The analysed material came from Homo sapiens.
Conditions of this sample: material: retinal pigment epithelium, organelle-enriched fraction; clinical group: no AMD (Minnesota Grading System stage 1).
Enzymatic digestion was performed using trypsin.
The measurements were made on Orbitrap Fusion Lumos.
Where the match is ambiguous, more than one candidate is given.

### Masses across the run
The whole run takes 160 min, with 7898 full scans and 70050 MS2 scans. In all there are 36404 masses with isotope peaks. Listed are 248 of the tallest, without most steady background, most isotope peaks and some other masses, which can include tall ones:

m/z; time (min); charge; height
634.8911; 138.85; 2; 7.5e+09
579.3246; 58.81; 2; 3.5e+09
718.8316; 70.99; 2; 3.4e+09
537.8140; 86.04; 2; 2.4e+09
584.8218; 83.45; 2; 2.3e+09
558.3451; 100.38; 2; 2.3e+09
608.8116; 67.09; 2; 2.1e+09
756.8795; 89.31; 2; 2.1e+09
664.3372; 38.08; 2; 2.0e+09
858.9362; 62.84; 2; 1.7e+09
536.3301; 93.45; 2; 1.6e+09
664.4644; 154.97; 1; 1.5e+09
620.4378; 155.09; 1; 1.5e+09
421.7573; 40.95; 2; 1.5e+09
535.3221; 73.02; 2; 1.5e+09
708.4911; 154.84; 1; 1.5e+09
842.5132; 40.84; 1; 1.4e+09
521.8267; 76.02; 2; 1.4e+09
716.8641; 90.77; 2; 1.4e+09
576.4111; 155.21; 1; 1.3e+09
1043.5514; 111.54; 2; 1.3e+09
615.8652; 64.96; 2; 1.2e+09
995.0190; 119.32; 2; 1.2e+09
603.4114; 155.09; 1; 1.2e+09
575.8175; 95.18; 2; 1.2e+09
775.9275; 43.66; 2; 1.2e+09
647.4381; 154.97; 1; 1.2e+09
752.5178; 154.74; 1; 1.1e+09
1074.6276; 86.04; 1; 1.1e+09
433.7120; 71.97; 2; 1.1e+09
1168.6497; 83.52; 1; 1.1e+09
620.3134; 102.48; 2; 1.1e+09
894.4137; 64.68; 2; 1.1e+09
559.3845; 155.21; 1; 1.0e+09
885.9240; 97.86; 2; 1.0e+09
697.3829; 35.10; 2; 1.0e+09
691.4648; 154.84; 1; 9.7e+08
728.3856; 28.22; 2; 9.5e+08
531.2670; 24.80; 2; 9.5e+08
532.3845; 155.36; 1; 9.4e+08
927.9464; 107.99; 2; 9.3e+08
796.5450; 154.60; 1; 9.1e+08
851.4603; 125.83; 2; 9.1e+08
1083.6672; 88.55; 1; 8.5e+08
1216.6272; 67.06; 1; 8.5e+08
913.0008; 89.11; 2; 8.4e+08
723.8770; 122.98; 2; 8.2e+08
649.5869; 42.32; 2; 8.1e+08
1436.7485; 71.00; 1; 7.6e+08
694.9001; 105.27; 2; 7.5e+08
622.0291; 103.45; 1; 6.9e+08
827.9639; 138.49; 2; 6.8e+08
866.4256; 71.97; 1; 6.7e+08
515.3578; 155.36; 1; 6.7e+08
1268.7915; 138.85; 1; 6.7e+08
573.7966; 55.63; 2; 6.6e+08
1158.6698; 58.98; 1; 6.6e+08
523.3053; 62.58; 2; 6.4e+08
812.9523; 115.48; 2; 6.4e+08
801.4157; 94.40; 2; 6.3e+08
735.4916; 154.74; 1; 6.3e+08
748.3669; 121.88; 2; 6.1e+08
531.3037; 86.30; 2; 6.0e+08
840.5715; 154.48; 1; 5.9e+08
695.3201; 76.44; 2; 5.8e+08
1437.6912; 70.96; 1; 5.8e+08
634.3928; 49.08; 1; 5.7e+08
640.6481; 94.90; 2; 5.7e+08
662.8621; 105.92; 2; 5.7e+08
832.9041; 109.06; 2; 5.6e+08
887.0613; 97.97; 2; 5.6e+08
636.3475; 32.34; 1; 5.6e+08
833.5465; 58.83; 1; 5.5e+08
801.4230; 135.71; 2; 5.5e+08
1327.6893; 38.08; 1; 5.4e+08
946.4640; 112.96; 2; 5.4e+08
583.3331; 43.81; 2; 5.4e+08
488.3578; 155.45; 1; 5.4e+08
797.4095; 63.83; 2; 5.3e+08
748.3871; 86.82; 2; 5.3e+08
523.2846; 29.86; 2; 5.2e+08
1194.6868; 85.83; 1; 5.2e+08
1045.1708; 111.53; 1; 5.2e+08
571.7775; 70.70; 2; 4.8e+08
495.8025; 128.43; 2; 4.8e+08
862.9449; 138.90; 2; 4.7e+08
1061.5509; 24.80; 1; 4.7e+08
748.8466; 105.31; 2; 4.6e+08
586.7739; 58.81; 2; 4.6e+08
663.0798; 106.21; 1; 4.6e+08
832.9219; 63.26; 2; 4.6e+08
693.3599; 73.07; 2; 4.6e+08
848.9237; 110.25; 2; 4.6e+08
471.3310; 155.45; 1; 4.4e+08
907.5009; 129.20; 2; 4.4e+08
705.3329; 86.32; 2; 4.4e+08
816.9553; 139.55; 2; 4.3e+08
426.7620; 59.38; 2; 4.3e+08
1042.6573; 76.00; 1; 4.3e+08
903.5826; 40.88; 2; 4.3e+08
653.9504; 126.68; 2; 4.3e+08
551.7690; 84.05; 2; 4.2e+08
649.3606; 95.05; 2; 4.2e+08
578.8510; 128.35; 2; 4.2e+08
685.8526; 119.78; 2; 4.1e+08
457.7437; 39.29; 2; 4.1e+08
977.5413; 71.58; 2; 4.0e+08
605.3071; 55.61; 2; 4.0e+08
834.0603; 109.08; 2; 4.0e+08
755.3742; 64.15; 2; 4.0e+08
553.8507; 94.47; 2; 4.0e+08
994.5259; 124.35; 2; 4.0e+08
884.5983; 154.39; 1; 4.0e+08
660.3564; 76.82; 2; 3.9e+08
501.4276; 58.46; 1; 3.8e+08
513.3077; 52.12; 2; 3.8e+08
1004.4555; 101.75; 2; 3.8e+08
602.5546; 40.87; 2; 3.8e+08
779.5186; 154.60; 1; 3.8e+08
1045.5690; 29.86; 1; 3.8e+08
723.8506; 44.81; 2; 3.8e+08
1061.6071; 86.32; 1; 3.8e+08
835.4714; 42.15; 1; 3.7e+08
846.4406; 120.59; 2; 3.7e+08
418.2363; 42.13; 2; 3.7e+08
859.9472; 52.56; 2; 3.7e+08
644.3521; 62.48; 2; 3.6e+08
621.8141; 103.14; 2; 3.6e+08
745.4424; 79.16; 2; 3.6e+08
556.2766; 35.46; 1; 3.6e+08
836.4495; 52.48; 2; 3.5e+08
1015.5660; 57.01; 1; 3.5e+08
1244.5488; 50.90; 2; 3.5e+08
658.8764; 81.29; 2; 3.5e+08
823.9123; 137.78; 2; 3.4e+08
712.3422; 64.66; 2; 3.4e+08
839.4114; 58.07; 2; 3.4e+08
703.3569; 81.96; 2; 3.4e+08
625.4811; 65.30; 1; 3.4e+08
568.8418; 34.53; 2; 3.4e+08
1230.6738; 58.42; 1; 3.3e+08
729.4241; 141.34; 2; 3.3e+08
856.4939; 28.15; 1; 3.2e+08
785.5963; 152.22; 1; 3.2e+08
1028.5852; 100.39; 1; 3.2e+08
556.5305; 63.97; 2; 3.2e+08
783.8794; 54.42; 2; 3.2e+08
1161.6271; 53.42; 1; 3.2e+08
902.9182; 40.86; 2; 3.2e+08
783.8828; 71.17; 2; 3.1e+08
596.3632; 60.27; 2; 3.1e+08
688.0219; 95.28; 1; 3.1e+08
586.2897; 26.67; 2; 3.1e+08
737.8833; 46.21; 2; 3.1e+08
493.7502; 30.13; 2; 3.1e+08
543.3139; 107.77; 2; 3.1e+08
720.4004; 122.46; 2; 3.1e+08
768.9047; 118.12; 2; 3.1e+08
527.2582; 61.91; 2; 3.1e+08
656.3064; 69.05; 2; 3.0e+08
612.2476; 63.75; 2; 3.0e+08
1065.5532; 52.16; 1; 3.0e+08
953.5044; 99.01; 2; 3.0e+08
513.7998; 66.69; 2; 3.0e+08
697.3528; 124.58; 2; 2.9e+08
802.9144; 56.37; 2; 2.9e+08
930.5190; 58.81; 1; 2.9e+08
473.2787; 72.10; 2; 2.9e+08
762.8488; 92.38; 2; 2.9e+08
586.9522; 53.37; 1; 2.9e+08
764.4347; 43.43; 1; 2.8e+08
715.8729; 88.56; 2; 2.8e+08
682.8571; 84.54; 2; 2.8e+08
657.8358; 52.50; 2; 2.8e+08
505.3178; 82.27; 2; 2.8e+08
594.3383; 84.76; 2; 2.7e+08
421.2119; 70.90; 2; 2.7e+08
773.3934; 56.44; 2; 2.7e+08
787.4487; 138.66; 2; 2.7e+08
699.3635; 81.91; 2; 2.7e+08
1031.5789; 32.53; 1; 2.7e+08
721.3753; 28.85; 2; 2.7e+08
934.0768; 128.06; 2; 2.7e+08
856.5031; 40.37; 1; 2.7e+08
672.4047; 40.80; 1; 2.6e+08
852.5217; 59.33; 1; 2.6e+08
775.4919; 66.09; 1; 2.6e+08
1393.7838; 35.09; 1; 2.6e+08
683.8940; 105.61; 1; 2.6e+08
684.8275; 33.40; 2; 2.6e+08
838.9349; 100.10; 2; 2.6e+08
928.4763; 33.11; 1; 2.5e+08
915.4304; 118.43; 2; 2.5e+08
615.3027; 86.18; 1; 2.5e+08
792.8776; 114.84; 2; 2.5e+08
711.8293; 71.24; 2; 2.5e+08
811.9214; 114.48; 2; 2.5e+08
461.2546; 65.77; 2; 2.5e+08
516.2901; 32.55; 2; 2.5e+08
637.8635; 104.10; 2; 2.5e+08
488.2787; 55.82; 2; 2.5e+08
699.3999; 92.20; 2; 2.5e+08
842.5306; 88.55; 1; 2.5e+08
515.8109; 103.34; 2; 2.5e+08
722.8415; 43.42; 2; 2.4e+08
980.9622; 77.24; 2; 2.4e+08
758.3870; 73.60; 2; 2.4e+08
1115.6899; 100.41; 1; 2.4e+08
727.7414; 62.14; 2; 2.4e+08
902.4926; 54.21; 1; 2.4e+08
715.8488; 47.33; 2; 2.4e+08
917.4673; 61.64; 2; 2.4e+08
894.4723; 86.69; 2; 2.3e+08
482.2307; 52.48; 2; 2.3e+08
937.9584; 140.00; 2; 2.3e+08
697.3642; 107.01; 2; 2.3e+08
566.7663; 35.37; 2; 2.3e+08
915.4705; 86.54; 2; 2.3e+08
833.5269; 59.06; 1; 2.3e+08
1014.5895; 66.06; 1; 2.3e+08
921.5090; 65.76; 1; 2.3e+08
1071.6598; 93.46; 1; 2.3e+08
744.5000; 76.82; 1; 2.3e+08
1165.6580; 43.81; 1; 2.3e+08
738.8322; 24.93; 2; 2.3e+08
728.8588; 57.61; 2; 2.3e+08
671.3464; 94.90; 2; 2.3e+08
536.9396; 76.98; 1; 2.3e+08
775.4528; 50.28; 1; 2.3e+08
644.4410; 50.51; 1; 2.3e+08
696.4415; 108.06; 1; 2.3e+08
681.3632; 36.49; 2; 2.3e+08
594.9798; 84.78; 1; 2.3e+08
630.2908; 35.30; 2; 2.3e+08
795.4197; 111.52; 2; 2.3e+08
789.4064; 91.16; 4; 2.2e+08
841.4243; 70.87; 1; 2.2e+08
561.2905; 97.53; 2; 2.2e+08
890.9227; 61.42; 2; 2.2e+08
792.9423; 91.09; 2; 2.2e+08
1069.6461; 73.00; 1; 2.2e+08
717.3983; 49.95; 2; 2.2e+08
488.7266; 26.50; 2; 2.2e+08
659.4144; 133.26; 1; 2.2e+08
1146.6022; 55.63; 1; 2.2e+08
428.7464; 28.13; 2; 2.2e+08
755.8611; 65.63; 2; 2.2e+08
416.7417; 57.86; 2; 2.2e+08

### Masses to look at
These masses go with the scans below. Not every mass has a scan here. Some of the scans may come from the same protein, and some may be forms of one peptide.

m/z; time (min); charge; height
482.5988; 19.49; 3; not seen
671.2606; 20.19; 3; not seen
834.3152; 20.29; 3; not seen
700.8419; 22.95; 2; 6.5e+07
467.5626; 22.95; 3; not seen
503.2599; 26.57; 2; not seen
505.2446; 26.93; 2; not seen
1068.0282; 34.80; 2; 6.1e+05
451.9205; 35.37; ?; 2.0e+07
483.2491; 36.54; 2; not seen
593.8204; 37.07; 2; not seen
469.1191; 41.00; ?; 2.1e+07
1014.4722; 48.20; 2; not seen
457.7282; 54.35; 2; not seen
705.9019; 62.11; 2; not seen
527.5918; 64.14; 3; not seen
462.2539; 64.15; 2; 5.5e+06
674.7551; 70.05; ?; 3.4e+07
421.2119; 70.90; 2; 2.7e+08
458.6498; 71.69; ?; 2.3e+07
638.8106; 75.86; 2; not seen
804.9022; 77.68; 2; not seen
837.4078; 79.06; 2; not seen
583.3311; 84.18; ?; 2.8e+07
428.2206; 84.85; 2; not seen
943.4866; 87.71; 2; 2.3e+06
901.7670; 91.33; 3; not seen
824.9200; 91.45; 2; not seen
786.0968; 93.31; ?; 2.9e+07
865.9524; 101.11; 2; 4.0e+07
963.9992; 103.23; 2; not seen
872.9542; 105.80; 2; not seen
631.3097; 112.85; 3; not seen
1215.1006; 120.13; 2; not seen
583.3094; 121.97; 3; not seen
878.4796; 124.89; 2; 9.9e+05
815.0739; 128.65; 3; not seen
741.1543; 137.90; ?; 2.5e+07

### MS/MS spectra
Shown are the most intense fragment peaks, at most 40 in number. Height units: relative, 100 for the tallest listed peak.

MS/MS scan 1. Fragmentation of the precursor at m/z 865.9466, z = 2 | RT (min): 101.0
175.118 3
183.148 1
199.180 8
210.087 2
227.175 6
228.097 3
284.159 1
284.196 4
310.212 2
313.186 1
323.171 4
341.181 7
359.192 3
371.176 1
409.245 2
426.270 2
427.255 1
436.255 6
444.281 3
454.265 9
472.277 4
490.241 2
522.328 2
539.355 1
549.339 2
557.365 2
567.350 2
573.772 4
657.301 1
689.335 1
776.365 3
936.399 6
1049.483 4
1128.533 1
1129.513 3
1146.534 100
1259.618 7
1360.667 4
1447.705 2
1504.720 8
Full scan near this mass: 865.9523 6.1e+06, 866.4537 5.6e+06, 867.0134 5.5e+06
Peptide: LLGSTIPLC(cam)SAQWER 0.99
Protein: Carnitine O-palmitoyltransferase 1, liver isoform (CPT1A, P50416)
Fragment matches: y1+ at 175.12, y3+ at 490.24, y5+ at 689.34, y6+ at 776.37, y7+ at 936.40, y8+ at 1049.48, y9+ at 1146.53, y9++ at 573.77, y10+ at 1259.62, y11+ at 1360.67, y12+ at 1447.71, y13+ at 1504.72, b2+ at 227.18, b3+ at 284.20, b5+ at 472.28, y9-H2O+ at 1128.53, y9-NH3+ at 1129.51, b5-H2O+ at 454.27, b6-H2O+ at 567.35, a2+ at 199.18, a5+ at 444.28, int. LGST at 359.19, int. PLC(cam) at 371.18, int. PLC(cam)SAQ at 657.30

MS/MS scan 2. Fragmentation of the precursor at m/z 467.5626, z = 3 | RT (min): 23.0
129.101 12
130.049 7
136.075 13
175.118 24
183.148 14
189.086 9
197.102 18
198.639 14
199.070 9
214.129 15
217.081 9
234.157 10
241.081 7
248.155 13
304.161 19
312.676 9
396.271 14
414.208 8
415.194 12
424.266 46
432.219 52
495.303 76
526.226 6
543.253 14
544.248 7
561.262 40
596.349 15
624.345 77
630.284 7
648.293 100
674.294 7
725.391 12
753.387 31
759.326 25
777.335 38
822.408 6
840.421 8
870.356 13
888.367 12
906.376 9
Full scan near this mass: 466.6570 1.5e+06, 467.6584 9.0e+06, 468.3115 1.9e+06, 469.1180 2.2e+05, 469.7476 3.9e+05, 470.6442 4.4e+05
Peptide: GRPLAEESEQER 0.99
Protein: Solute carrier family 35 member F6 (SLC35F6, Q8N357)
Fragment matches: y1+ at 175.12, y2+ at 304.16, y3+ at 432.22, y4+ at 561.26, y5+ at 648.29, y6+ at 777.34, y7+ at 906.38, b2+ at 214.13, b4+ at 424.27, b5+ at 495.30, b5++ at 248.16, b6+ at 624.35, b6++ at 312.68, b7+ at 753.39, b8+ at 840.42, y3-H2O+ at 414.21, y3-NH3+ at 415.19, y4-H2O+ at 543.25, y5-H2O+ at 630.28, y6-H2O+ at 759.33, y7-H2O+ at 888.37, b2-NH3+ at 197.10, b8-H2O+ at 822.41, a4+ at 396.27, a6+ at 596.35, a7+ at 725.39, int. ES-CO at 189.09, int. ES-H2O at 199.07, int. ES at 217.08

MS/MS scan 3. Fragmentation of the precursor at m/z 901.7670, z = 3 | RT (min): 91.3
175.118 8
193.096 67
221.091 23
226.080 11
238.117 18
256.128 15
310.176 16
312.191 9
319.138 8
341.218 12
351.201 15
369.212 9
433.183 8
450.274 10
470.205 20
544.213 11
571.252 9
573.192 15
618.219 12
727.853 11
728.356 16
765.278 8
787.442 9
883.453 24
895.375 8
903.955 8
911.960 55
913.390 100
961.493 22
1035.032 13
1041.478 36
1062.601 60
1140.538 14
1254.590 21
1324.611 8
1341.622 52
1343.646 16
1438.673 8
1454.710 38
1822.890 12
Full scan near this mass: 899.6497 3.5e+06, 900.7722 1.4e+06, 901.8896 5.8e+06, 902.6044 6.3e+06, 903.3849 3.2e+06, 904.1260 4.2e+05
Peptide: GYENGNFVGPTIISNVKPNMTC(cam)YK 0.99
Protein: Methylmalonate-semialdehyde/malonate-semialdehyde dehydrogenase [acylating], mitochondrial (ALDH6A1, Q02252)
Fragment matches: y2+ at 310.18, y3+ at 470.21, y4+ at 571.25, y7+ at 913.39, y8+ at 1041.48, y9+ at 1140.54, y10+ at 1254.59, y11+ at 1341.62, y12+ at 1454.71, y12++ at 727.85, y15++ at 883.45, y16+ at 1822.89, y16++ at 911.96, y17++ at 961.49, y18++ at 1035.03, b2+ at 221.09, y7-H2O+ at 895.38, y11-NH3+ at 1324.61, b6-NH3+ at 618.22, b7-NH3+ at 765.28, a2+ at 193.10, int. GPT-H2O at 238.12, int. GPT at 256.13, int. PTI at 312.19, int. GNF at 319.14, int. GPTI at 369.21, int. NGNF at 433.18, y12++ M+1 at 728.36

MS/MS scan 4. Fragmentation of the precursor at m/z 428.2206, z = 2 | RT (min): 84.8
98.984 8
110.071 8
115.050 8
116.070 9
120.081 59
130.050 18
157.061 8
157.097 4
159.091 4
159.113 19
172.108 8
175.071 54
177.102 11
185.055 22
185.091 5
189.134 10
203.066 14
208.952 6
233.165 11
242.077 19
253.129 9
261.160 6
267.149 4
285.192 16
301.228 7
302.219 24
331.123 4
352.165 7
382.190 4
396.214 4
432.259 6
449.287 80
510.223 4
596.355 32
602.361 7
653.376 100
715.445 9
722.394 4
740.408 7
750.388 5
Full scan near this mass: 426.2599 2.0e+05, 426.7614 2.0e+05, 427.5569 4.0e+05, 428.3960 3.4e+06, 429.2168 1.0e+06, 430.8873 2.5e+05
Peptide: DSGFFLR(me) 0.90
Protein: Retinaldehyde-binding protein 1 (RLBP1, P12271)
Fragment matches: y1+ at 189.13, y2+ at 302.22, y3+ at 449.29, y4+ at 596.36, y5+ at 653.38, y6+ at 740.41, b2+ at 203.07, y1-NH3+ at 172.11, y2-NH3+ at 285.19, y3-NH3+ at 432.26, y6-H2O+ at 722.39, b2-H2O+ at 185.06, b3-H2O+ at 242.08, a2+ at 175.07, int. FL-CO at 233.17, int. FL at 261.16, int. GFF at 352.17, immonium F at 120.08

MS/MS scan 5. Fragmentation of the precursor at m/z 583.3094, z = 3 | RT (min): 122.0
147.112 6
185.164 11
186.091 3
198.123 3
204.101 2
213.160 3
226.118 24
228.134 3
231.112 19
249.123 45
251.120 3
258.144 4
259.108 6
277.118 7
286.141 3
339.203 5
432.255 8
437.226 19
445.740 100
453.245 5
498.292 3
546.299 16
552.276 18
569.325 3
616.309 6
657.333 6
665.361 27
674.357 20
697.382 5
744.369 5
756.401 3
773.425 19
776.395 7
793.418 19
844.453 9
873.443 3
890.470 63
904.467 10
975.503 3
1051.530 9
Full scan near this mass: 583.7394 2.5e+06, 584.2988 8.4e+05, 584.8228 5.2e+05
Peptide: IVGDLAQFMVQNGLSR 0.99
Protein: Pyruvate carboxylase, mitochondrial (PC, P11498)
Fragment matches: y4+ at 432.26, y5+ at 546.30, y6+ at 674.36, y7+ at 773.43, y8+ at 904.47, y9+ at 1051.53, b2+ at 213.16, b5+ at 498.29, b6+ at 569.33, b7+ at 697.38, b8+ at 844.45, b9+ at 975.50, y6-NH3+ at 657.33, y7-NH3+ at 756.40, a2+ at 185.16, int. GLS at 258.14, int. GDL at 286.14

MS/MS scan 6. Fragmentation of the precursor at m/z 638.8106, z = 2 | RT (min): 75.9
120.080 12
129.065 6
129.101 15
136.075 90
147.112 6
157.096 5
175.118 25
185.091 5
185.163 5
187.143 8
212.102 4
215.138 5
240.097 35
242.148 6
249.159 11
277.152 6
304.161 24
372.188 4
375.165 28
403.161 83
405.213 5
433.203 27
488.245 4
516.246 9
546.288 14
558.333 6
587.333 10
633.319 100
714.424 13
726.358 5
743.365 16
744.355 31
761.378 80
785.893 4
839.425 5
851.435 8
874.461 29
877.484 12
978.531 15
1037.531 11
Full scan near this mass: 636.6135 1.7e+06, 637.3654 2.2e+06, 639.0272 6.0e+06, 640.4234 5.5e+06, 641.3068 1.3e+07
Peptide: (pyro)-QQYLQSIEER 0.99
Protein: Succinate dehydrogenase [ubiquinone] iron-sulfur subunit, mitochondrial (SDHB, P21912)
Fragment matches: y1+ at 175.12, y2+ at 304.16, y3+ at 433.20, y4+ at 546.29, y5+ at 633.32, y6+ at 761.38, y7+ at 874.46, y8+ at 1037.53, b2+ at 240.10, b3+ at 403.16, b4+ at 516.25, y6-H2O+ at 743.37, y6-NH3+ at 744.36, y6-H2O++ at 372.19, a2+ at 212.10, a3+ at 375.17, int. LQ at 242.15, int. YL-CO at 249.16, int. YL at 277.15, int. QYL at 405.21, immonium Y at 136.08

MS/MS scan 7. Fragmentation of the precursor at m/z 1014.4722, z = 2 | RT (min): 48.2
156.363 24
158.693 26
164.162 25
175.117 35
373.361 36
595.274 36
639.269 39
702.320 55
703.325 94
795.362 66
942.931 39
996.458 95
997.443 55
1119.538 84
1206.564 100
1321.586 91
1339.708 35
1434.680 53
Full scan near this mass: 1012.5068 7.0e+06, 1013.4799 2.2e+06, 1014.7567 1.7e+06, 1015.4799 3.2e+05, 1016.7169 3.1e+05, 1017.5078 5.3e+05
Peptide: SGPSQHLDSPNIGVYEGDR 0.90
Protein: Retinal guanylyl cyclase 1 (GUCY2D, Q02846)
Fragment matches: y1+ at 175.12, y5+ at 639.27, y7+ at 795.36, y10+ at 1119.54, y11+ at 1206.56, y12+ at 1321.59, y13+ at 1434.68, y11-NH3++ at 595.27

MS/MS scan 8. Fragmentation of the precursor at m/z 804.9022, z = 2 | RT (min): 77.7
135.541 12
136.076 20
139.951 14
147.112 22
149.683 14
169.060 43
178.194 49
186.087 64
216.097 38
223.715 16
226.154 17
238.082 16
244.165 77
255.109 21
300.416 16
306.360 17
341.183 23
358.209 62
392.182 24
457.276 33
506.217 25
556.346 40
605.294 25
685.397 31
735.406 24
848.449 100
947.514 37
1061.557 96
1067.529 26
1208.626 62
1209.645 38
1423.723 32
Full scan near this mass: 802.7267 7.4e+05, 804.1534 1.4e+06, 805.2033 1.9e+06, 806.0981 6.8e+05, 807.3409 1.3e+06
Peptide: GQSQFNVYEVVNPK 0.99
Protein: Copine-8 (CPNE8, Q86YQ8)
Fragment matches: y1+ at 147.11, y2+ at 244.17, y3+ at 358.21, y4+ at 457.28, y5+ at 556.35, y7+ at 848.45, y8+ at 947.51, y9+ at 1061.56, y10+ at 1208.63, y12+ at 1423.72, b2+ at 186.09, y2-H2O+ at 226.15, y3-NH3+ at 341.18, b2-NH3+ at 169.06, b3-H2O+ at 255.11, int. QS at 216.10, int. VYE at 392.18, immonium Y at 136.08

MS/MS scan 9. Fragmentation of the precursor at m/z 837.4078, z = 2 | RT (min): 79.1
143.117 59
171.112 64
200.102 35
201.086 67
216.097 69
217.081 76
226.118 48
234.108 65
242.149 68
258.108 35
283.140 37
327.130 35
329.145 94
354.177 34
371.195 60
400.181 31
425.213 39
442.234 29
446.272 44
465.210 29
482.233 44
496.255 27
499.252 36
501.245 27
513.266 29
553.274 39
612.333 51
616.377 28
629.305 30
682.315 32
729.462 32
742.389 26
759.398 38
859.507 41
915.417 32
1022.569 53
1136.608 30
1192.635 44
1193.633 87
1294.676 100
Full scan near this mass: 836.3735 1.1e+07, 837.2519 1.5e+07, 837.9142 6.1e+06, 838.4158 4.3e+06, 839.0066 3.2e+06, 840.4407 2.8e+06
Peptide: AVAEQLFGPQAQAENT 0.90
Protein: Retinaldehyde-binding protein 1 (RLBP1, P12271)
Fragment matches: y2+ at 234.11, y9+ at 915.42, b2+ at 171.11, b3+ at 242.15, b4+ at 371.20, b5+ at 499.25, b6+ at 612.33, b7+ at 759.40, y2-H2O+ at 216.10, y2-NH3+ at 217.08, a2+ at 143.12, int. GPQ at 283.14, int. AEQ at 329.15, int. GPQA at 354.18, int. AQAE at 400.18, int. PQAQ at 425.21

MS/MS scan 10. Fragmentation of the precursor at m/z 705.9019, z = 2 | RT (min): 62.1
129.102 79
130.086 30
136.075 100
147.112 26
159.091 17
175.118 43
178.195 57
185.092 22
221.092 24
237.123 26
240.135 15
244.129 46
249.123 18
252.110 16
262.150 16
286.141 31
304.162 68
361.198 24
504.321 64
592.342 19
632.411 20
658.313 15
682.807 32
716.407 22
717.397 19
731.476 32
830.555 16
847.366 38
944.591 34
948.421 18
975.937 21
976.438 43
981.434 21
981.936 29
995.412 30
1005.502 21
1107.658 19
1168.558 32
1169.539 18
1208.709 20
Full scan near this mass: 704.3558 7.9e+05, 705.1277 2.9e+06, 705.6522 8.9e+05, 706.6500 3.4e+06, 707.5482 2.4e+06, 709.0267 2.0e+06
Peptide: TTTYNVVKPFLK 0.99
Protein: Retinaldehyde-binding protein 1 (RLBP1, P12271)
Fragment matches: y1+ at 147.11, y4+ at 504.32, y5+ at 632.41, y6+ at 731.48, y7+ at 830.56, y8+ at 944.59, y9+ at 1107.66, y10+ at 1208.71, y1-H2O+ at 129.10, y1-NH3+ at 130.09, b2-H2O+ at 185.09, b3-H2O+ at 286.14, immonium Y at 136.08

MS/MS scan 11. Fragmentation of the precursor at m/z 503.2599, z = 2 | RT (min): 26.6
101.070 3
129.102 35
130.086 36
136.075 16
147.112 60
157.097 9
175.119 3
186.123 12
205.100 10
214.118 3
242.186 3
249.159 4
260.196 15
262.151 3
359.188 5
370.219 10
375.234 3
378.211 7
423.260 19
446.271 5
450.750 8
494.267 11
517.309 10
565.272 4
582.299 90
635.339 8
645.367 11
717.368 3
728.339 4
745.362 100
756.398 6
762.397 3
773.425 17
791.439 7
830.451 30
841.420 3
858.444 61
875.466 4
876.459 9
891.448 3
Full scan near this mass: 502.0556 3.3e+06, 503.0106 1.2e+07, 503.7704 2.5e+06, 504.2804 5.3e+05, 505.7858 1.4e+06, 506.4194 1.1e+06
Peptide: TMQQAASLR 0.90
Protein: Retinaldehyde-binding protein 1 (RLBP1, P12271)
Fragment matches: y1+ at 175.12, y3+ at 375.23, y4+ at 446.27, y5+ at 517.31, y6+ at 645.37, y7+ at 773.43, y7-NH3+ at 756.40, y7-H2O++ at 378.21, a2+ at 205.10, immonium Q at 101.07

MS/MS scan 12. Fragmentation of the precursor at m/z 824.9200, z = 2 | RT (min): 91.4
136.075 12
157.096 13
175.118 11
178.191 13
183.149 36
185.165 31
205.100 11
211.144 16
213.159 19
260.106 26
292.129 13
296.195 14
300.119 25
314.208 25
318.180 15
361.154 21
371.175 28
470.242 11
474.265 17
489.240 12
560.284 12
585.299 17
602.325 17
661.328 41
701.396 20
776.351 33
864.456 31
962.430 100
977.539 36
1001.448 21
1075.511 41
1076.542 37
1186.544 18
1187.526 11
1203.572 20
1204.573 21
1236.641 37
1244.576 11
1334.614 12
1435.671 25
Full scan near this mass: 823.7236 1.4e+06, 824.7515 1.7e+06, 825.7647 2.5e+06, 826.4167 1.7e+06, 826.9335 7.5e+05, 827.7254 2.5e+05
Peptide: SDPIC(cam)VLYVQGVGNK 0.99
Protein: Copine-8 (CPNE8, Q86YQ8)
Fragment matches: y3+ at 318.18, y5+ at 474.27, y6+ at 602.33, y7+ at 701.40, y8+ at 864.46, y9+ at 977.54, y11+ at 1236.64, b3+ at 300.12, y6-NH3+ at 585.30, int. PIC(cam) at 371.18, int. PIC(cam)V at 470.24, immonium Y at 136.08
Probably mixed in: LVTMQIWDTAGQER [z=2] - y1+ at 175.12, b2+ at 213.16, b3+ at 314.21, y4+ at 489.24, y6+ at 661.33, y7+ at 776.35, y8+ at 962.43, y9+ at 1075.51, y10+ at 1203.57, y11+ at 1334.61, y12+ at 1435.67

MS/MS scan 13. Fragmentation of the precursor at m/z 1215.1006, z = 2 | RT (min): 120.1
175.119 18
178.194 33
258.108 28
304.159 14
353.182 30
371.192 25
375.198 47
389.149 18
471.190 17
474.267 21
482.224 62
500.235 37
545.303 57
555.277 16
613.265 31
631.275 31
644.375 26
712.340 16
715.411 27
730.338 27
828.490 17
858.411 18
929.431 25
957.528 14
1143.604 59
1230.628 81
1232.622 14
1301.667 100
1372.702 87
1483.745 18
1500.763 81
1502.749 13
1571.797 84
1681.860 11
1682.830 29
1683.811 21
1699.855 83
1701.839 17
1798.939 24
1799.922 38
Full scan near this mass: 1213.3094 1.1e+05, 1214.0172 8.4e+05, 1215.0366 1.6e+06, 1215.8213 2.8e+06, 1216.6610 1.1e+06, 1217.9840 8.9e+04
Peptide: ELQEMVQAQAASGEELAVAVAER 0.99
Protein: Retinaldehyde-binding protein 1 (RLBP1, P12271)
Fragment matches: y1+ at 175.12, y2+ at 304.16, y3+ at 375.20, y4+ at 474.27, y5+ at 545.30, y6+ at 644.38, y7+ at 715.41, y8+ at 828.49, y9+ at 957.53, y11+ at 1143.60, y12+ at 1230.63, y13+ at 1301.67, y14+ at 1372.70, y15+ at 1500.76, y16+ at 1571.80, y17+ at 1699.86, y18+ at 1798.94, b3+ at 371.19, b4+ at 500.24, b5+ at 631.28, b6+ at 730.34, b7+ at 858.41, b8+ at 929.43, y15-NH3+ at 1483.75, y17-H2O+ at 1681.86, y17-NH3+ at 1682.83, b3-H2O+ at 353.18, b4-H2O+ at 482.22, b5-H2O+ at 613.27, b6-H2O+ at 712.34, int. QE at 258.11, int. QEM at 389.15

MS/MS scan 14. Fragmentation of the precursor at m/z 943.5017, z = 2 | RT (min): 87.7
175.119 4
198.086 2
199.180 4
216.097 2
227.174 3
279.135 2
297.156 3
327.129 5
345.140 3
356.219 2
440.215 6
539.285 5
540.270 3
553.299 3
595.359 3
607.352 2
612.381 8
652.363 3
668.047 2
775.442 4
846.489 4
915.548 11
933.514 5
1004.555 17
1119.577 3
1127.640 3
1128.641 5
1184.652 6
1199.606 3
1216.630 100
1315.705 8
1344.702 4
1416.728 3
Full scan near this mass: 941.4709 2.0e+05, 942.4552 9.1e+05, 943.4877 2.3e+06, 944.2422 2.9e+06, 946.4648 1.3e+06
Peptide: ILENTVPDASAYPVLQR 0.99
Protein: Rho guanine nucleotide exchange factor 37 (ARHGEF37, A1IGU5)
Fragment matches: y1+ at 175.12, y5+ at 612.38, y6+ at 775.44, y7+ at 846.49, y8+ at 933.51, y9+ at 1004.56, y10+ at 1119.58, y11+ at 1216.63, y12+ at 1315.71, y13+ at 1416.73, b2+ at 227.17, b3+ at 356.22, y5-NH3+ at 595.36, y11-NH3+ at 1199.61, b5-H2O+ at 553.30, b6-H2O+ at 652.36, a2+ at 199.18, int. NT-H2O at 198.09, int. NT at 216.10, int. ENT-H2O at 327.13, int. ENT at 345.14

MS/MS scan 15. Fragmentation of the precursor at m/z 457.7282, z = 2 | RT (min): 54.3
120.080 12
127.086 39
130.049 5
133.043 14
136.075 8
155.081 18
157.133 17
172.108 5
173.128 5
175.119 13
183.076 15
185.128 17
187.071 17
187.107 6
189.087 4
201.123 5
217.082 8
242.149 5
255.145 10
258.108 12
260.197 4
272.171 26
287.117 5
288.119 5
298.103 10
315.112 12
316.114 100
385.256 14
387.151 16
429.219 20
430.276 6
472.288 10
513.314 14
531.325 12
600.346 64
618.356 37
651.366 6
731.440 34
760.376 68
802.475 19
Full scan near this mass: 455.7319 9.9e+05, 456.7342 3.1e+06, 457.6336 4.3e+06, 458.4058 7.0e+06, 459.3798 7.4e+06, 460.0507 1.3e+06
Peptide: GPC(cam)SQLPR 0.99
Protein: Retinaldehyde-binding protein 1 (RLBP1, P12271)
Fragment matches: y1+ at 175.12, y2+ at 272.17, y3+ at 385.26, y4+ at 513.31, y5+ at 600.35, y6+ at 760.38, y7++ at 429.22, b2+ at 155.08, b3+ at 315.11, y2-NH3+ at 255.15, a2+ at 127.09, a3+ at 287.12, int. QL at 242.15, immonium C(cam) at 133.04

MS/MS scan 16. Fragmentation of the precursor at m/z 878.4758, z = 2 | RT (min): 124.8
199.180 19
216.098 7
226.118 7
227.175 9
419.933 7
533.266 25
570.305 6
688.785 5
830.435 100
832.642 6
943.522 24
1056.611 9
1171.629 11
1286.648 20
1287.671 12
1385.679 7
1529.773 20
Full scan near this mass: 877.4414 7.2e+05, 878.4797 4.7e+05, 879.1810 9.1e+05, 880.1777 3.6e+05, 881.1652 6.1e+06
Peptide: LIGSVDDLLPSLPSSSR 0.90
Protein: Protein-tyrosine kinase 2-beta (PTK2B, Q14289)
Fragment matches: y5+ at 533.27, y8+ at 830.44, y9+ at 943.52, y10+ at 1056.61, y11+ at 1171.63, y12+ at 1286.65, y15+ at 1529.77, b2+ at 227.18, a2+ at 199.18

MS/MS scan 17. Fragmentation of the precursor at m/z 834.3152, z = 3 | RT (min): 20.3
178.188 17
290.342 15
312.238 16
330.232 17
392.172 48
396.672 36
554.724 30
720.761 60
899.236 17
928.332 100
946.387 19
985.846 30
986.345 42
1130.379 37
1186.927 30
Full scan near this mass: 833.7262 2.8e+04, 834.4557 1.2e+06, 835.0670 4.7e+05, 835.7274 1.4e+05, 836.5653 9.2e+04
Peptide: KLEC(cam)N(deam)GENDC(cam)GDNSDERDC(cam)GR 0.90
Protein: Complement component C6 (C6, P13671)
Fragment matches: y3+ at 392.17, y6++ at 396.67, y9++ at 554.72, y12++ at 720.76, y16++ at 928.33, y17++ at 985.85, y19++ at 1130.38, y20++ at 1186.93, b8+ at 946.39, y17++ M+1 at 986.35

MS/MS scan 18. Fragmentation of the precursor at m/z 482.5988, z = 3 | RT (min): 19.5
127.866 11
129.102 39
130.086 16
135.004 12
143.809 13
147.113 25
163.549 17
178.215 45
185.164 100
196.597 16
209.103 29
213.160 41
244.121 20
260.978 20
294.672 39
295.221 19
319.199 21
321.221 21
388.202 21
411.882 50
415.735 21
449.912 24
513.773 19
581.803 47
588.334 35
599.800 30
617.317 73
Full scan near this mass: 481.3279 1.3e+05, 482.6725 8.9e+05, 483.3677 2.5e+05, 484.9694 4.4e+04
Peptide: VIAHGKDHPTAATK 0.90
Protein: Pyruvate carboxylase, mitochondrial (PC, P11498)
Fragment matches: y1+ at 147.11, y3+ at 319.20, y6+ at 588.33, y6++ at 294.67, y11++ at 581.80, y11+++ at 388.20, y12++ at 617.32, y12+++ at 411.88, b2+ at 213.16, y1-H2O+ at 129.10, y1-NH3+ at 130.09, a2+ at 185.16, int. AH at 209.10

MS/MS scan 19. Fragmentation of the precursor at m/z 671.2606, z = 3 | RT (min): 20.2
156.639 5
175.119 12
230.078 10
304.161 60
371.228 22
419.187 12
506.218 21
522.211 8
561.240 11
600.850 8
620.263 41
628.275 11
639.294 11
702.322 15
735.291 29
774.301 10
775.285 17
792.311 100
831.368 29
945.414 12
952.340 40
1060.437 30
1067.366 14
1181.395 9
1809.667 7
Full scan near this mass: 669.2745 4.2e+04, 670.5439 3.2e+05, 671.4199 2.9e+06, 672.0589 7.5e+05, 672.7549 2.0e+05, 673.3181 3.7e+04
Peptide: KLEC(cam)NGENDC(cam)GDNSDER 0.99
Protein: Complement component C6 (C6, P13671)
Fragment matches: y1+ at 175.12, y2+ at 304.16, y3+ at 419.19, y4+ at 506.22, y5+ at 620.26, y6+ at 735.29, y7+ at 792.31, y8+ at 952.34, y9+ at 1067.37, b3+ at 371.23, b6+ at 702.32, b7+ at 831.37, b8+ at 945.41, b9+ at 1060.44, y7-H2O+ at 774.30, y7-NH3+ at 775.29, b5-NH3+ at 628.28, b9-NH3++ at 522.21, int. ND at 230.08

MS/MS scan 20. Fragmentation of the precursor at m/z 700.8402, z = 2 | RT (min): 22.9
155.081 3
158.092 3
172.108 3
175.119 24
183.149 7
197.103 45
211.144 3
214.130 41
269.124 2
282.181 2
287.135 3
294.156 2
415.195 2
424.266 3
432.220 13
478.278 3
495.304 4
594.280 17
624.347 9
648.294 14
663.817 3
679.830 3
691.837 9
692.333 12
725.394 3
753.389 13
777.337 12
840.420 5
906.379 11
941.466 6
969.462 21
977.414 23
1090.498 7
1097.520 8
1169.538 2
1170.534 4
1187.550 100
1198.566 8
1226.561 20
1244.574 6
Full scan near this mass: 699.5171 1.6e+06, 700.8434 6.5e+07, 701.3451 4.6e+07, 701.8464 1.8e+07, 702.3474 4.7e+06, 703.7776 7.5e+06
Same neutral mass as scan 2, in a different charge state and at about the same time. The peaks in common include that scan's b6+, b7+, b8+, y1+, y3+, y5+, y6+ and y7+.
Peptide: GRPLAEESEQER 0.99
Protein: Solute carrier family 35 member F6 (SLC35F6, Q8N357)
Fragment matches: y1+ at 175.12, y3+ at 432.22, y5+ at 648.29, y6+ at 777.34, y7+ at 906.38, y8+ at 977.41, y9+ at 1090.50, y10+ at 1187.55, y10++ at 594.28, b2+ at 214.13, b4+ at 424.27, b5+ at 495.30, b6+ at 624.35, b7+ at 753.39, b8+ at 840.42, b9+ at 969.46, b10+ at 1097.52, b11+ at 1226.56, y1-NH3+ at 158.09, y2-NH3+ at 287.14, y3-NH3+ at 415.20, y10-H2O+ at 1169.54, y10-NH3+ at 1170.53, y11-NH3++ at 663.82, b2-NH3+ at 197.10, b3-NH3+ at 294.16, b5-NH3+ at 478.28, a7+ at 725.39, a9+ at 941.47, a11+ at 1198.57, prec-H2O++ at 691.84, prec-NH3++ at 692.33, int. PL-CO at 183.15, int. PL at 211.14, int. PLA at 282.18

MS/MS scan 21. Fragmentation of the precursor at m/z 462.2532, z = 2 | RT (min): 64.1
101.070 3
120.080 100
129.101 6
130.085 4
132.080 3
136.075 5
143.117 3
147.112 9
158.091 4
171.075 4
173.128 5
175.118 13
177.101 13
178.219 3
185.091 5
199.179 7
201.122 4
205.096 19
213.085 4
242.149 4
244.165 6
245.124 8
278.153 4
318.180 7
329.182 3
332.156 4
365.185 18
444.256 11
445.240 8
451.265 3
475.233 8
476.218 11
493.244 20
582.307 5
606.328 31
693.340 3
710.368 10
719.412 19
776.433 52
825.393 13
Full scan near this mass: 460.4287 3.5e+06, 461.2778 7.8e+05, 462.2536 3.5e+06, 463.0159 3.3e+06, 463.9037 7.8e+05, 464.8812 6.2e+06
Peptide: FGLIQSMK 0.99
Protein: IST1 homolog (IST1, P53990)
Fragment matches: y1+ at 147.11, y2+ at 278.15, y3+ at 365.19, y4+ at 493.24, y5+ at 606.33, y6+ at 719.41, y7+ at 776.43, b2+ at 205.10, b3+ at 318.18, y1-H2O+ at 129.10, y1-NH3+ at 130.09, y4-H2O+ at 475.23, y4-NH3+ at 476.22, a2+ at 177.10, int. IQ at 242.15, int. IQS at 329.18, immonium Q at 101.07, immonium F at 120.08

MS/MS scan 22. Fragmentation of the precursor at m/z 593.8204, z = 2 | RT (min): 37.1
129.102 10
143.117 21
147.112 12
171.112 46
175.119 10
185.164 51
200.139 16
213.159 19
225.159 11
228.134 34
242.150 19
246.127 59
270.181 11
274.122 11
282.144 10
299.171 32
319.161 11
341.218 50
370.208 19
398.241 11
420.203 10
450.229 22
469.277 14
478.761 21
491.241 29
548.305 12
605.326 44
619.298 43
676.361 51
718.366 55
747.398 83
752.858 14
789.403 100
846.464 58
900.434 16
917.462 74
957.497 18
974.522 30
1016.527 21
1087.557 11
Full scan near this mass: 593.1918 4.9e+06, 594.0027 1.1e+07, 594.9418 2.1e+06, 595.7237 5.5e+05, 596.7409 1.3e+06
Peptide: VAVQAVQAMNR 0.99
Protein: Guanylate kinase (GUK1, Q16774)
Fragment matches: y1+ at 175.12, y3+ at 420.20, y4+ at 491.24, y5+ at 619.30, y6+ at 718.37, y7+ at 789.40, y8+ at 917.46, y9+ at 1016.53, y10+ at 1087.56, b2+ at 171.11, b3+ at 270.18, b4+ at 398.24, b5+ at 469.28, y8-NH3+ at 900.43, a2+ at 143.12, int. AVQ at 299.17, int. AVQA at 370.21
Probably mixed in: VIQVAAGSSNLK [z=2] - y1+ at 147.11, b2+ at 213.16, b3+ at 341.22, y5+ at 548.31, y6+ at 605.33, y7+ at 676.36, y8+ at 747.40, y9+ at 846.46, y10+ at 974.52

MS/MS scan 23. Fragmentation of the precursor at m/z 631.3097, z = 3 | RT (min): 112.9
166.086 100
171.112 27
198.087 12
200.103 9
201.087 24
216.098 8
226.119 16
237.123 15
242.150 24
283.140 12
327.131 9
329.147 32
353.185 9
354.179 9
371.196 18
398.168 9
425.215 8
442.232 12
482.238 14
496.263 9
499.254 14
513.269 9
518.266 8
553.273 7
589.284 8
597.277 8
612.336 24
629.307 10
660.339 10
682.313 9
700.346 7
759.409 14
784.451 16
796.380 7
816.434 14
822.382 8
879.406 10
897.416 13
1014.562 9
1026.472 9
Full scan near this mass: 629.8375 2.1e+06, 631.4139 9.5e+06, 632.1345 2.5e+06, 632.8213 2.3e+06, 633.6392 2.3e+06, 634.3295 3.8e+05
Compared with scan 9, this peptide measures about 218.11 Da heavier. Recurring here: scan 9's b2+, b3+, b4+, b5+, b6+ and b7+.
Peptide: AVAEQLFGPQAQAENTAF 0.99
Protein: Retinaldehyde-binding protein 1 (RLBP1, P12271)
Fragment matches: y1+ at 166.09, y2+ at 237.12, b2+ at 171.11, b3+ at 242.15, b4+ at 371.20, b5+ at 499.25, b6+ at 612.34, b7+ at 759.41, b8+ at 816.43, b4-H2O+ at 353.19, int. NT-H2O at 198.09, int. QA at 200.10, int. AE at 201.09, int. NT at 216.10, int. PQ at 226.12, int. GPQ at 283.14, int. AEQ at 329.15, int. GPQA at 354.18, int. PQAQ at 425.22, int. AEQL at 442.23, int. EQLF at 518.27

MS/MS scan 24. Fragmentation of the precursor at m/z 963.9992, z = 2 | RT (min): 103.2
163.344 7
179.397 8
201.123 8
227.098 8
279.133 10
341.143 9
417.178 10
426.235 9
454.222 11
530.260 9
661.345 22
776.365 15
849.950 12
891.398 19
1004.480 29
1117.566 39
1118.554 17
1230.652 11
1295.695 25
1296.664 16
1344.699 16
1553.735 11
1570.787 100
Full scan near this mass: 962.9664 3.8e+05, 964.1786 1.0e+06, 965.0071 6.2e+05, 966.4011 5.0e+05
Peptide: DLKPENILLDDNMQIR 0.99
Protein: Phosphorylase b kinase gamma catalytic chain, liver/testis isoform (PHKG2, P15735)
Fragment matches: y5+ at 661.35, y6+ at 776.37, y7+ at 891.40, y8+ at 1004.48, y9+ at 1117.57, y10+ at 1230.65, y11+ at 1344.70, y13+ at 1570.79, y14++ at 849.95, a2+ at 201.12, int. PEN at 341.14

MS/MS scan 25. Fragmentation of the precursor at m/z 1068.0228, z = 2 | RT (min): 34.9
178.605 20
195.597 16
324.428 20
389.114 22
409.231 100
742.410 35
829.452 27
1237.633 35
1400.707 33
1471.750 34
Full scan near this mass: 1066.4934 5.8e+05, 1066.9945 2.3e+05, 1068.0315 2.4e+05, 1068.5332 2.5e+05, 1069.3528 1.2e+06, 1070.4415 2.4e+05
Peptide: MTTTSAAAYGTHLSPHVPHR 0.90
Protein: Integrin beta-4 (ITGB4, P16144)
Fragment matches: y3+ at 409.23, y6+ at 742.41, y7+ at 829.45, y11+ at 1237.63, y12+ at 1400.71, y13+ at 1471.75

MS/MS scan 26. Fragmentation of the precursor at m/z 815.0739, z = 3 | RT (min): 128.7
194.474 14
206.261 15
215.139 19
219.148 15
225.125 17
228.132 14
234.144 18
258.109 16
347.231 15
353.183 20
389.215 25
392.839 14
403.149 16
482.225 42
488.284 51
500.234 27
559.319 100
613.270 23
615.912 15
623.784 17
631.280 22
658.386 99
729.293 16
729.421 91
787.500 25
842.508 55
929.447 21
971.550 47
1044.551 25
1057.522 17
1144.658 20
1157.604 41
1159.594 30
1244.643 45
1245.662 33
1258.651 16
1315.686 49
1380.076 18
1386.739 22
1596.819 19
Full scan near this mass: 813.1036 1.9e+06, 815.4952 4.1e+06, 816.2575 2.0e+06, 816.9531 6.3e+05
Compared with scan 13, this peptide measures about 14.01 Da heavier. Recurring here: that scan's b4+, b5+ and b8+. Moved by the same mass: scan 13's y3+ to 389.22, y4+ to 488.28, y5+ to 559.32, y6+ to 658.39, y7+ to 729.42.
Peptide: ELQEMVQAQAASGEELAVAVAE(me)R 0.65; ELQEMVQAQAASGEELAVAVAER(me) 0.25
Protein: Retinaldehyde-binding protein 1 (RLBP1, P12271)
Fragment matches under the best match: y3+ at 389.22, y4+ at 488.28, y5+ at 559.32, y6+ at 658.39, y7+ at 729.42, y8+ at 842.51, y9+ at 971.55, y11+ at 1157.60, y12+ at 1244.64, y13+ at 1315.69, y14+ at 1386.74, b4+ at 500.23, b5+ at 631.28, b8+ at 929.45, b2-H2O+ at 225.13, b3-H2O+ at 353.18, b4-H2O+ at 482.23, b5-H2O+ at 613.27, a2+ at 215.14, int. VQ at 228.13, int. QE at 258.11

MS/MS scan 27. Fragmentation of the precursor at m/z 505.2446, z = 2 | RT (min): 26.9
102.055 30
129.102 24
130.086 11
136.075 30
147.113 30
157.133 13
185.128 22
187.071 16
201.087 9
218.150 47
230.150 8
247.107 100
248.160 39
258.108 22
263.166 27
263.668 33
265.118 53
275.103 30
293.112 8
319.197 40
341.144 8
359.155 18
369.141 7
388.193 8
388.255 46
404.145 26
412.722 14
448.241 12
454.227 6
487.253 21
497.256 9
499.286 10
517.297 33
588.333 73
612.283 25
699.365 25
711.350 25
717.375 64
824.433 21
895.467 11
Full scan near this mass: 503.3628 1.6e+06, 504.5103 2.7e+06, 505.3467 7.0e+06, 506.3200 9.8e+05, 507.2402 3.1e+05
Peptide: EYEAEGIAK 0.99
Protein: Methylcrotonoyl-CoA carboxylase beta chain, mitochondrial (MCCC2, Q9HCC0)
Fragment matches: y1+ at 147.11, y2+ at 218.15, y4+ at 388.26, y5+ at 517.30, y6+ at 588.33, y7+ at 717.38, b2+ at 293.11, y1-H2O+ at 129.10, y1-NH3+ at 130.09, y5-H2O+ at 499.29, y7-H2O+ at 699.37, b2-H2O+ at 275.10, b3-H2O+ at 404.15, a1+ at 102.06, a2+ at 265.12, int. IA-CO at 157.13, int. IA at 185.13, int. EG at 187.07, int. EA at 201.09, int. AEG at 258.11, immonium Y at 136.08

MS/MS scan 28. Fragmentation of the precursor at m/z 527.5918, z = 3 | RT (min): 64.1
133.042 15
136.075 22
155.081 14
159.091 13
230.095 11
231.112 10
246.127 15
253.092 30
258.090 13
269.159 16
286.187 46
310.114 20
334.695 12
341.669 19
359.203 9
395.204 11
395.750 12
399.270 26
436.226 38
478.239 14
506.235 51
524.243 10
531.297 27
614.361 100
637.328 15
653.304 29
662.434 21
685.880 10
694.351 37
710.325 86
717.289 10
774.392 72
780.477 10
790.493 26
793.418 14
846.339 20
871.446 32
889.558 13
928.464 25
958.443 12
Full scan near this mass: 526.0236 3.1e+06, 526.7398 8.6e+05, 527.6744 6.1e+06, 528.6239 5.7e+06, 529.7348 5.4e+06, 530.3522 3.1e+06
Peptide: DHGPVFGPC(cam)SQLPR(me) 0.90
Protein: Retinaldehyde-binding protein 1 (RLBP1, P12271)
Fragment matches: y2+ at 286.19, y3+ at 399.27, y5+ at 614.36, y6+ at 774.39, y7+ at 871.45, y7++ at 436.23, y8+ at 928.46, b2+ at 253.09, b3+ at 310.11, b5+ at 506.24, b6+ at 653.30, b7+ at 710.33, y2-NH3+ at 269.16, a5+ at 478.24, int. GP at 155.08, int. PC(cam)-CO at 230.10, int. PC(cam) at 258.09, immonium C(cam) at 133.04

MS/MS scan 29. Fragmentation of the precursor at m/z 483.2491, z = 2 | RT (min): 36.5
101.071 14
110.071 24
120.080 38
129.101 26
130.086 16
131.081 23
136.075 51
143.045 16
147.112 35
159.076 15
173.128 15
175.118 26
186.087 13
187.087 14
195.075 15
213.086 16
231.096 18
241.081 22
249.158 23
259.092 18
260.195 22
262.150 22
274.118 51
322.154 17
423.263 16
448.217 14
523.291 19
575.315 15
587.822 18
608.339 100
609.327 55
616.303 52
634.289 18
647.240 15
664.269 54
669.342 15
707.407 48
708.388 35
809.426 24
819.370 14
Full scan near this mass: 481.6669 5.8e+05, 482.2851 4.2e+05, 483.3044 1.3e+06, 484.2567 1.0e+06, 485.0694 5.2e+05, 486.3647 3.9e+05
Peptide: EEVGQYLK 0.99
Protein: Putative peptidyl-tRNA hydrolase PTRHD1 (PTRHD1, Q6GMV3)
Fragment matches: y1+ at 147.11, y2+ at 260.20, y3+ at 423.26, y5+ at 608.34, y6+ at 707.41, b2+ at 259.09, y1-H2O+ at 129.10, y1-NH3+ at 130.09, b2-H2O+ at 241.08, a2+ at 231.10, int. VGQY at 448.22, immonium Q at 101.07, immonium Y at 136.08

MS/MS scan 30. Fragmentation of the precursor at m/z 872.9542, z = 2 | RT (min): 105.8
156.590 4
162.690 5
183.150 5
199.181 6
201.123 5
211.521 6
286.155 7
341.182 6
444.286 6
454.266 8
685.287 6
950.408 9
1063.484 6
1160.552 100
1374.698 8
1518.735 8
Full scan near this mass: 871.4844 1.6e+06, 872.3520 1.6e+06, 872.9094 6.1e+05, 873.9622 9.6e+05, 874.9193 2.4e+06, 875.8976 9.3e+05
Peptide: LLGSTIPLC(cam)SAQWE(me)R 0.25; LLGSTIPLC(cam)SAQWER(me) 0.10
Protein: Carnitine O-palmitoyltransferase 1, liver isoform (CPT1A, P50416), if the peptide is right
Fragment matches under the best match: y7+ at 950.41, y8+ at 1063.48, y9+ at 1160.55, y11+ at 1374.70, y13+ at 1518.74, b5-H2O+ at 454.27, a2+ at 199.18

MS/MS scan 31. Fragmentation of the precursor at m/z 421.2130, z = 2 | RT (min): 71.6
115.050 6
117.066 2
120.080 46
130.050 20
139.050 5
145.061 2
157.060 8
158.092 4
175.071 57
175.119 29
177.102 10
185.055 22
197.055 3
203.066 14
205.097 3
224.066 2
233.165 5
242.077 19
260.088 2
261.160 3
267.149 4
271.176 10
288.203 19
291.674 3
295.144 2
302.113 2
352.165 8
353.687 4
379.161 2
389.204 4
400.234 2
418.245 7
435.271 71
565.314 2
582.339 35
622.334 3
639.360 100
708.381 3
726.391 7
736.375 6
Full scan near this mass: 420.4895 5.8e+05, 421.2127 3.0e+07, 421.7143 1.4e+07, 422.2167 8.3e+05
Relative to scan 4, this peptide measures about 14.02 Da lighter. Shared peaks include that scan's b2+. Moved by the same mass: scan 4's y1+ to 175.12, y2+ to 288.20, y3+ to 435.27, y4+ to 582.34, y5+ to 639.36.
Peptide: DSGFFLR 0.99
Protein: Retinaldehyde-binding protein 1 (RLBP1, P12271)
Fragment matches: y1+ at 175.12, y2+ at 288.20, y3+ at 435.27, y4+ at 582.34, y4++ at 291.67, y5+ at 639.36, y6+ at 726.39, b2+ at 203.07, b3+ at 260.09, y1-NH3+ at 158.09, y2-NH3+ at 271.18, y3-NH3+ at 418.25, y4-NH3+ at 565.31, y5-NH3+ at 622.33, y6-H2O+ at 708.38, b2-H2O+ at 185.06, b3-H2O+ at 242.08, a2+ at 175.07, int. SG-CO at 117.07, int. SG at 145.06, int. GF-CO at 177.10, int. GF at 205.10, int. FL-CO at 233.17, int. FL at 261.16, int. FF-CO at 267.15, int. FF at 295.14, int. GFF at 352.17, immonium F at 120.08

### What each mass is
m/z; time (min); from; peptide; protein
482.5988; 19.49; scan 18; VIAHGKDHPTAATK; PC
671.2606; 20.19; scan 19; KLEC(cam)NGENDC(cam)GDNSDER; C6
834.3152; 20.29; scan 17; KLEC(cam)N(deam)GENDC(cam)GDNSDERDC(cam)GR; C6
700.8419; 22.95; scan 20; GRPLAEESEQER; SLC35F6
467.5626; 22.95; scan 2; GRPLAEESEQER; SLC35F6
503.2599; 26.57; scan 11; TMQQAASLR; RLBP1
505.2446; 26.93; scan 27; EYEAEGIAK; MCCC2
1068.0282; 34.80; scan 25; MTTTSAAAYGTHLSPHVPHR; ITGB4
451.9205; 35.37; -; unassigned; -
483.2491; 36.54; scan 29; EEVGQYLK; PTRHD1
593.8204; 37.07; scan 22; VAVQAVQAMNR; GUK1
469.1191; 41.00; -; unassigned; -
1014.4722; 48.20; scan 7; SGPSQHLDSPNIGVYEGDR; GUCY2D
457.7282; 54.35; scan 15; GPC(cam)SQLPR; RLBP1
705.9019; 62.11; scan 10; TTTYNVVKPFLK; RLBP1
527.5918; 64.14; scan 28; DHGPVFGPC(cam)SQLPR(me); RLBP1
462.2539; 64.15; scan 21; FGLIQSMK; IST1
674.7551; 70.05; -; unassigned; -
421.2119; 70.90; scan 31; DSGFFLR; RLBP1
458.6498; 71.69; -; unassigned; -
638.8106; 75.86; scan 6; (pyro)-QQYLQSIEER; SDHB
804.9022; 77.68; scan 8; GQSQFNVYEVVNPK; CPNE8
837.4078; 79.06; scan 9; AVAEQLFGPQAQAENT; RLBP1
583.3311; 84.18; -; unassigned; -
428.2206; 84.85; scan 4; DSGFFLR(me); RLBP1
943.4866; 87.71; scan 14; ILENTVPDASAYPVLQR; ARHGEF37
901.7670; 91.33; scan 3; GYENGNFVGPTIISNVKPNMTC(cam)YK; ALDH6A1
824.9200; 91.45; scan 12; SDPIC(cam)VLYVQGVGNK; CPNE8
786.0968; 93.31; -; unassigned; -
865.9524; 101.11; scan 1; LLGSTIPLC(cam)SAQWER; CPT1A
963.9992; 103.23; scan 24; DLKPENILLDDNMQIR; PHKG2
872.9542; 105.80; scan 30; LLGSTIPLC(cam)SAQWE(me)R (only a guess); CPT1A, if the peptide is right
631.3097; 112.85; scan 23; AVAEQLFGPQAQAENTAF; RLBP1
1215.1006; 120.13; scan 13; ELQEMVQAQAASGEELAVAVAER; RLBP1
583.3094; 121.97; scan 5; IVGDLAQFMVQNGLSR; PC
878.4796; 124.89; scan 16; LIGSVDDLLPSLPSSSR; PTK2B
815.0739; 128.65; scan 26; ELQEMVQAQAASGEELAVAVAE(me)R (site uncertain); RLBP1
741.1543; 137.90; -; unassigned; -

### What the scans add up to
- Scans 4, 9, 10, 11, 13, 15, 23, 26, 28 and 31: 8 peptides of Retinaldehyde-binding protein 1 (RLBP1, P12271). These scans cover residues 29-42, 65-87, 92-98, 208-216, 248-259 and 300-317 of its 317 residues.
- Scans 5 and 18: 2 peptides of Pyruvate carboxylase, mitochondrial (PC, P11498). These scans cover residues 429-442 and 913-928 of its 1178 residues.
- Scans 8 and 12: 2 peptides of Copine-8 (CPNE8, Q86YQ8). These scans cover residues 44-58 and 258-271 of its 564 residues.
- Scans 17 and 19: 2 peptides of Complement component C6 (C6, P13671). These scans cover residues 155-175 of its 934 residues.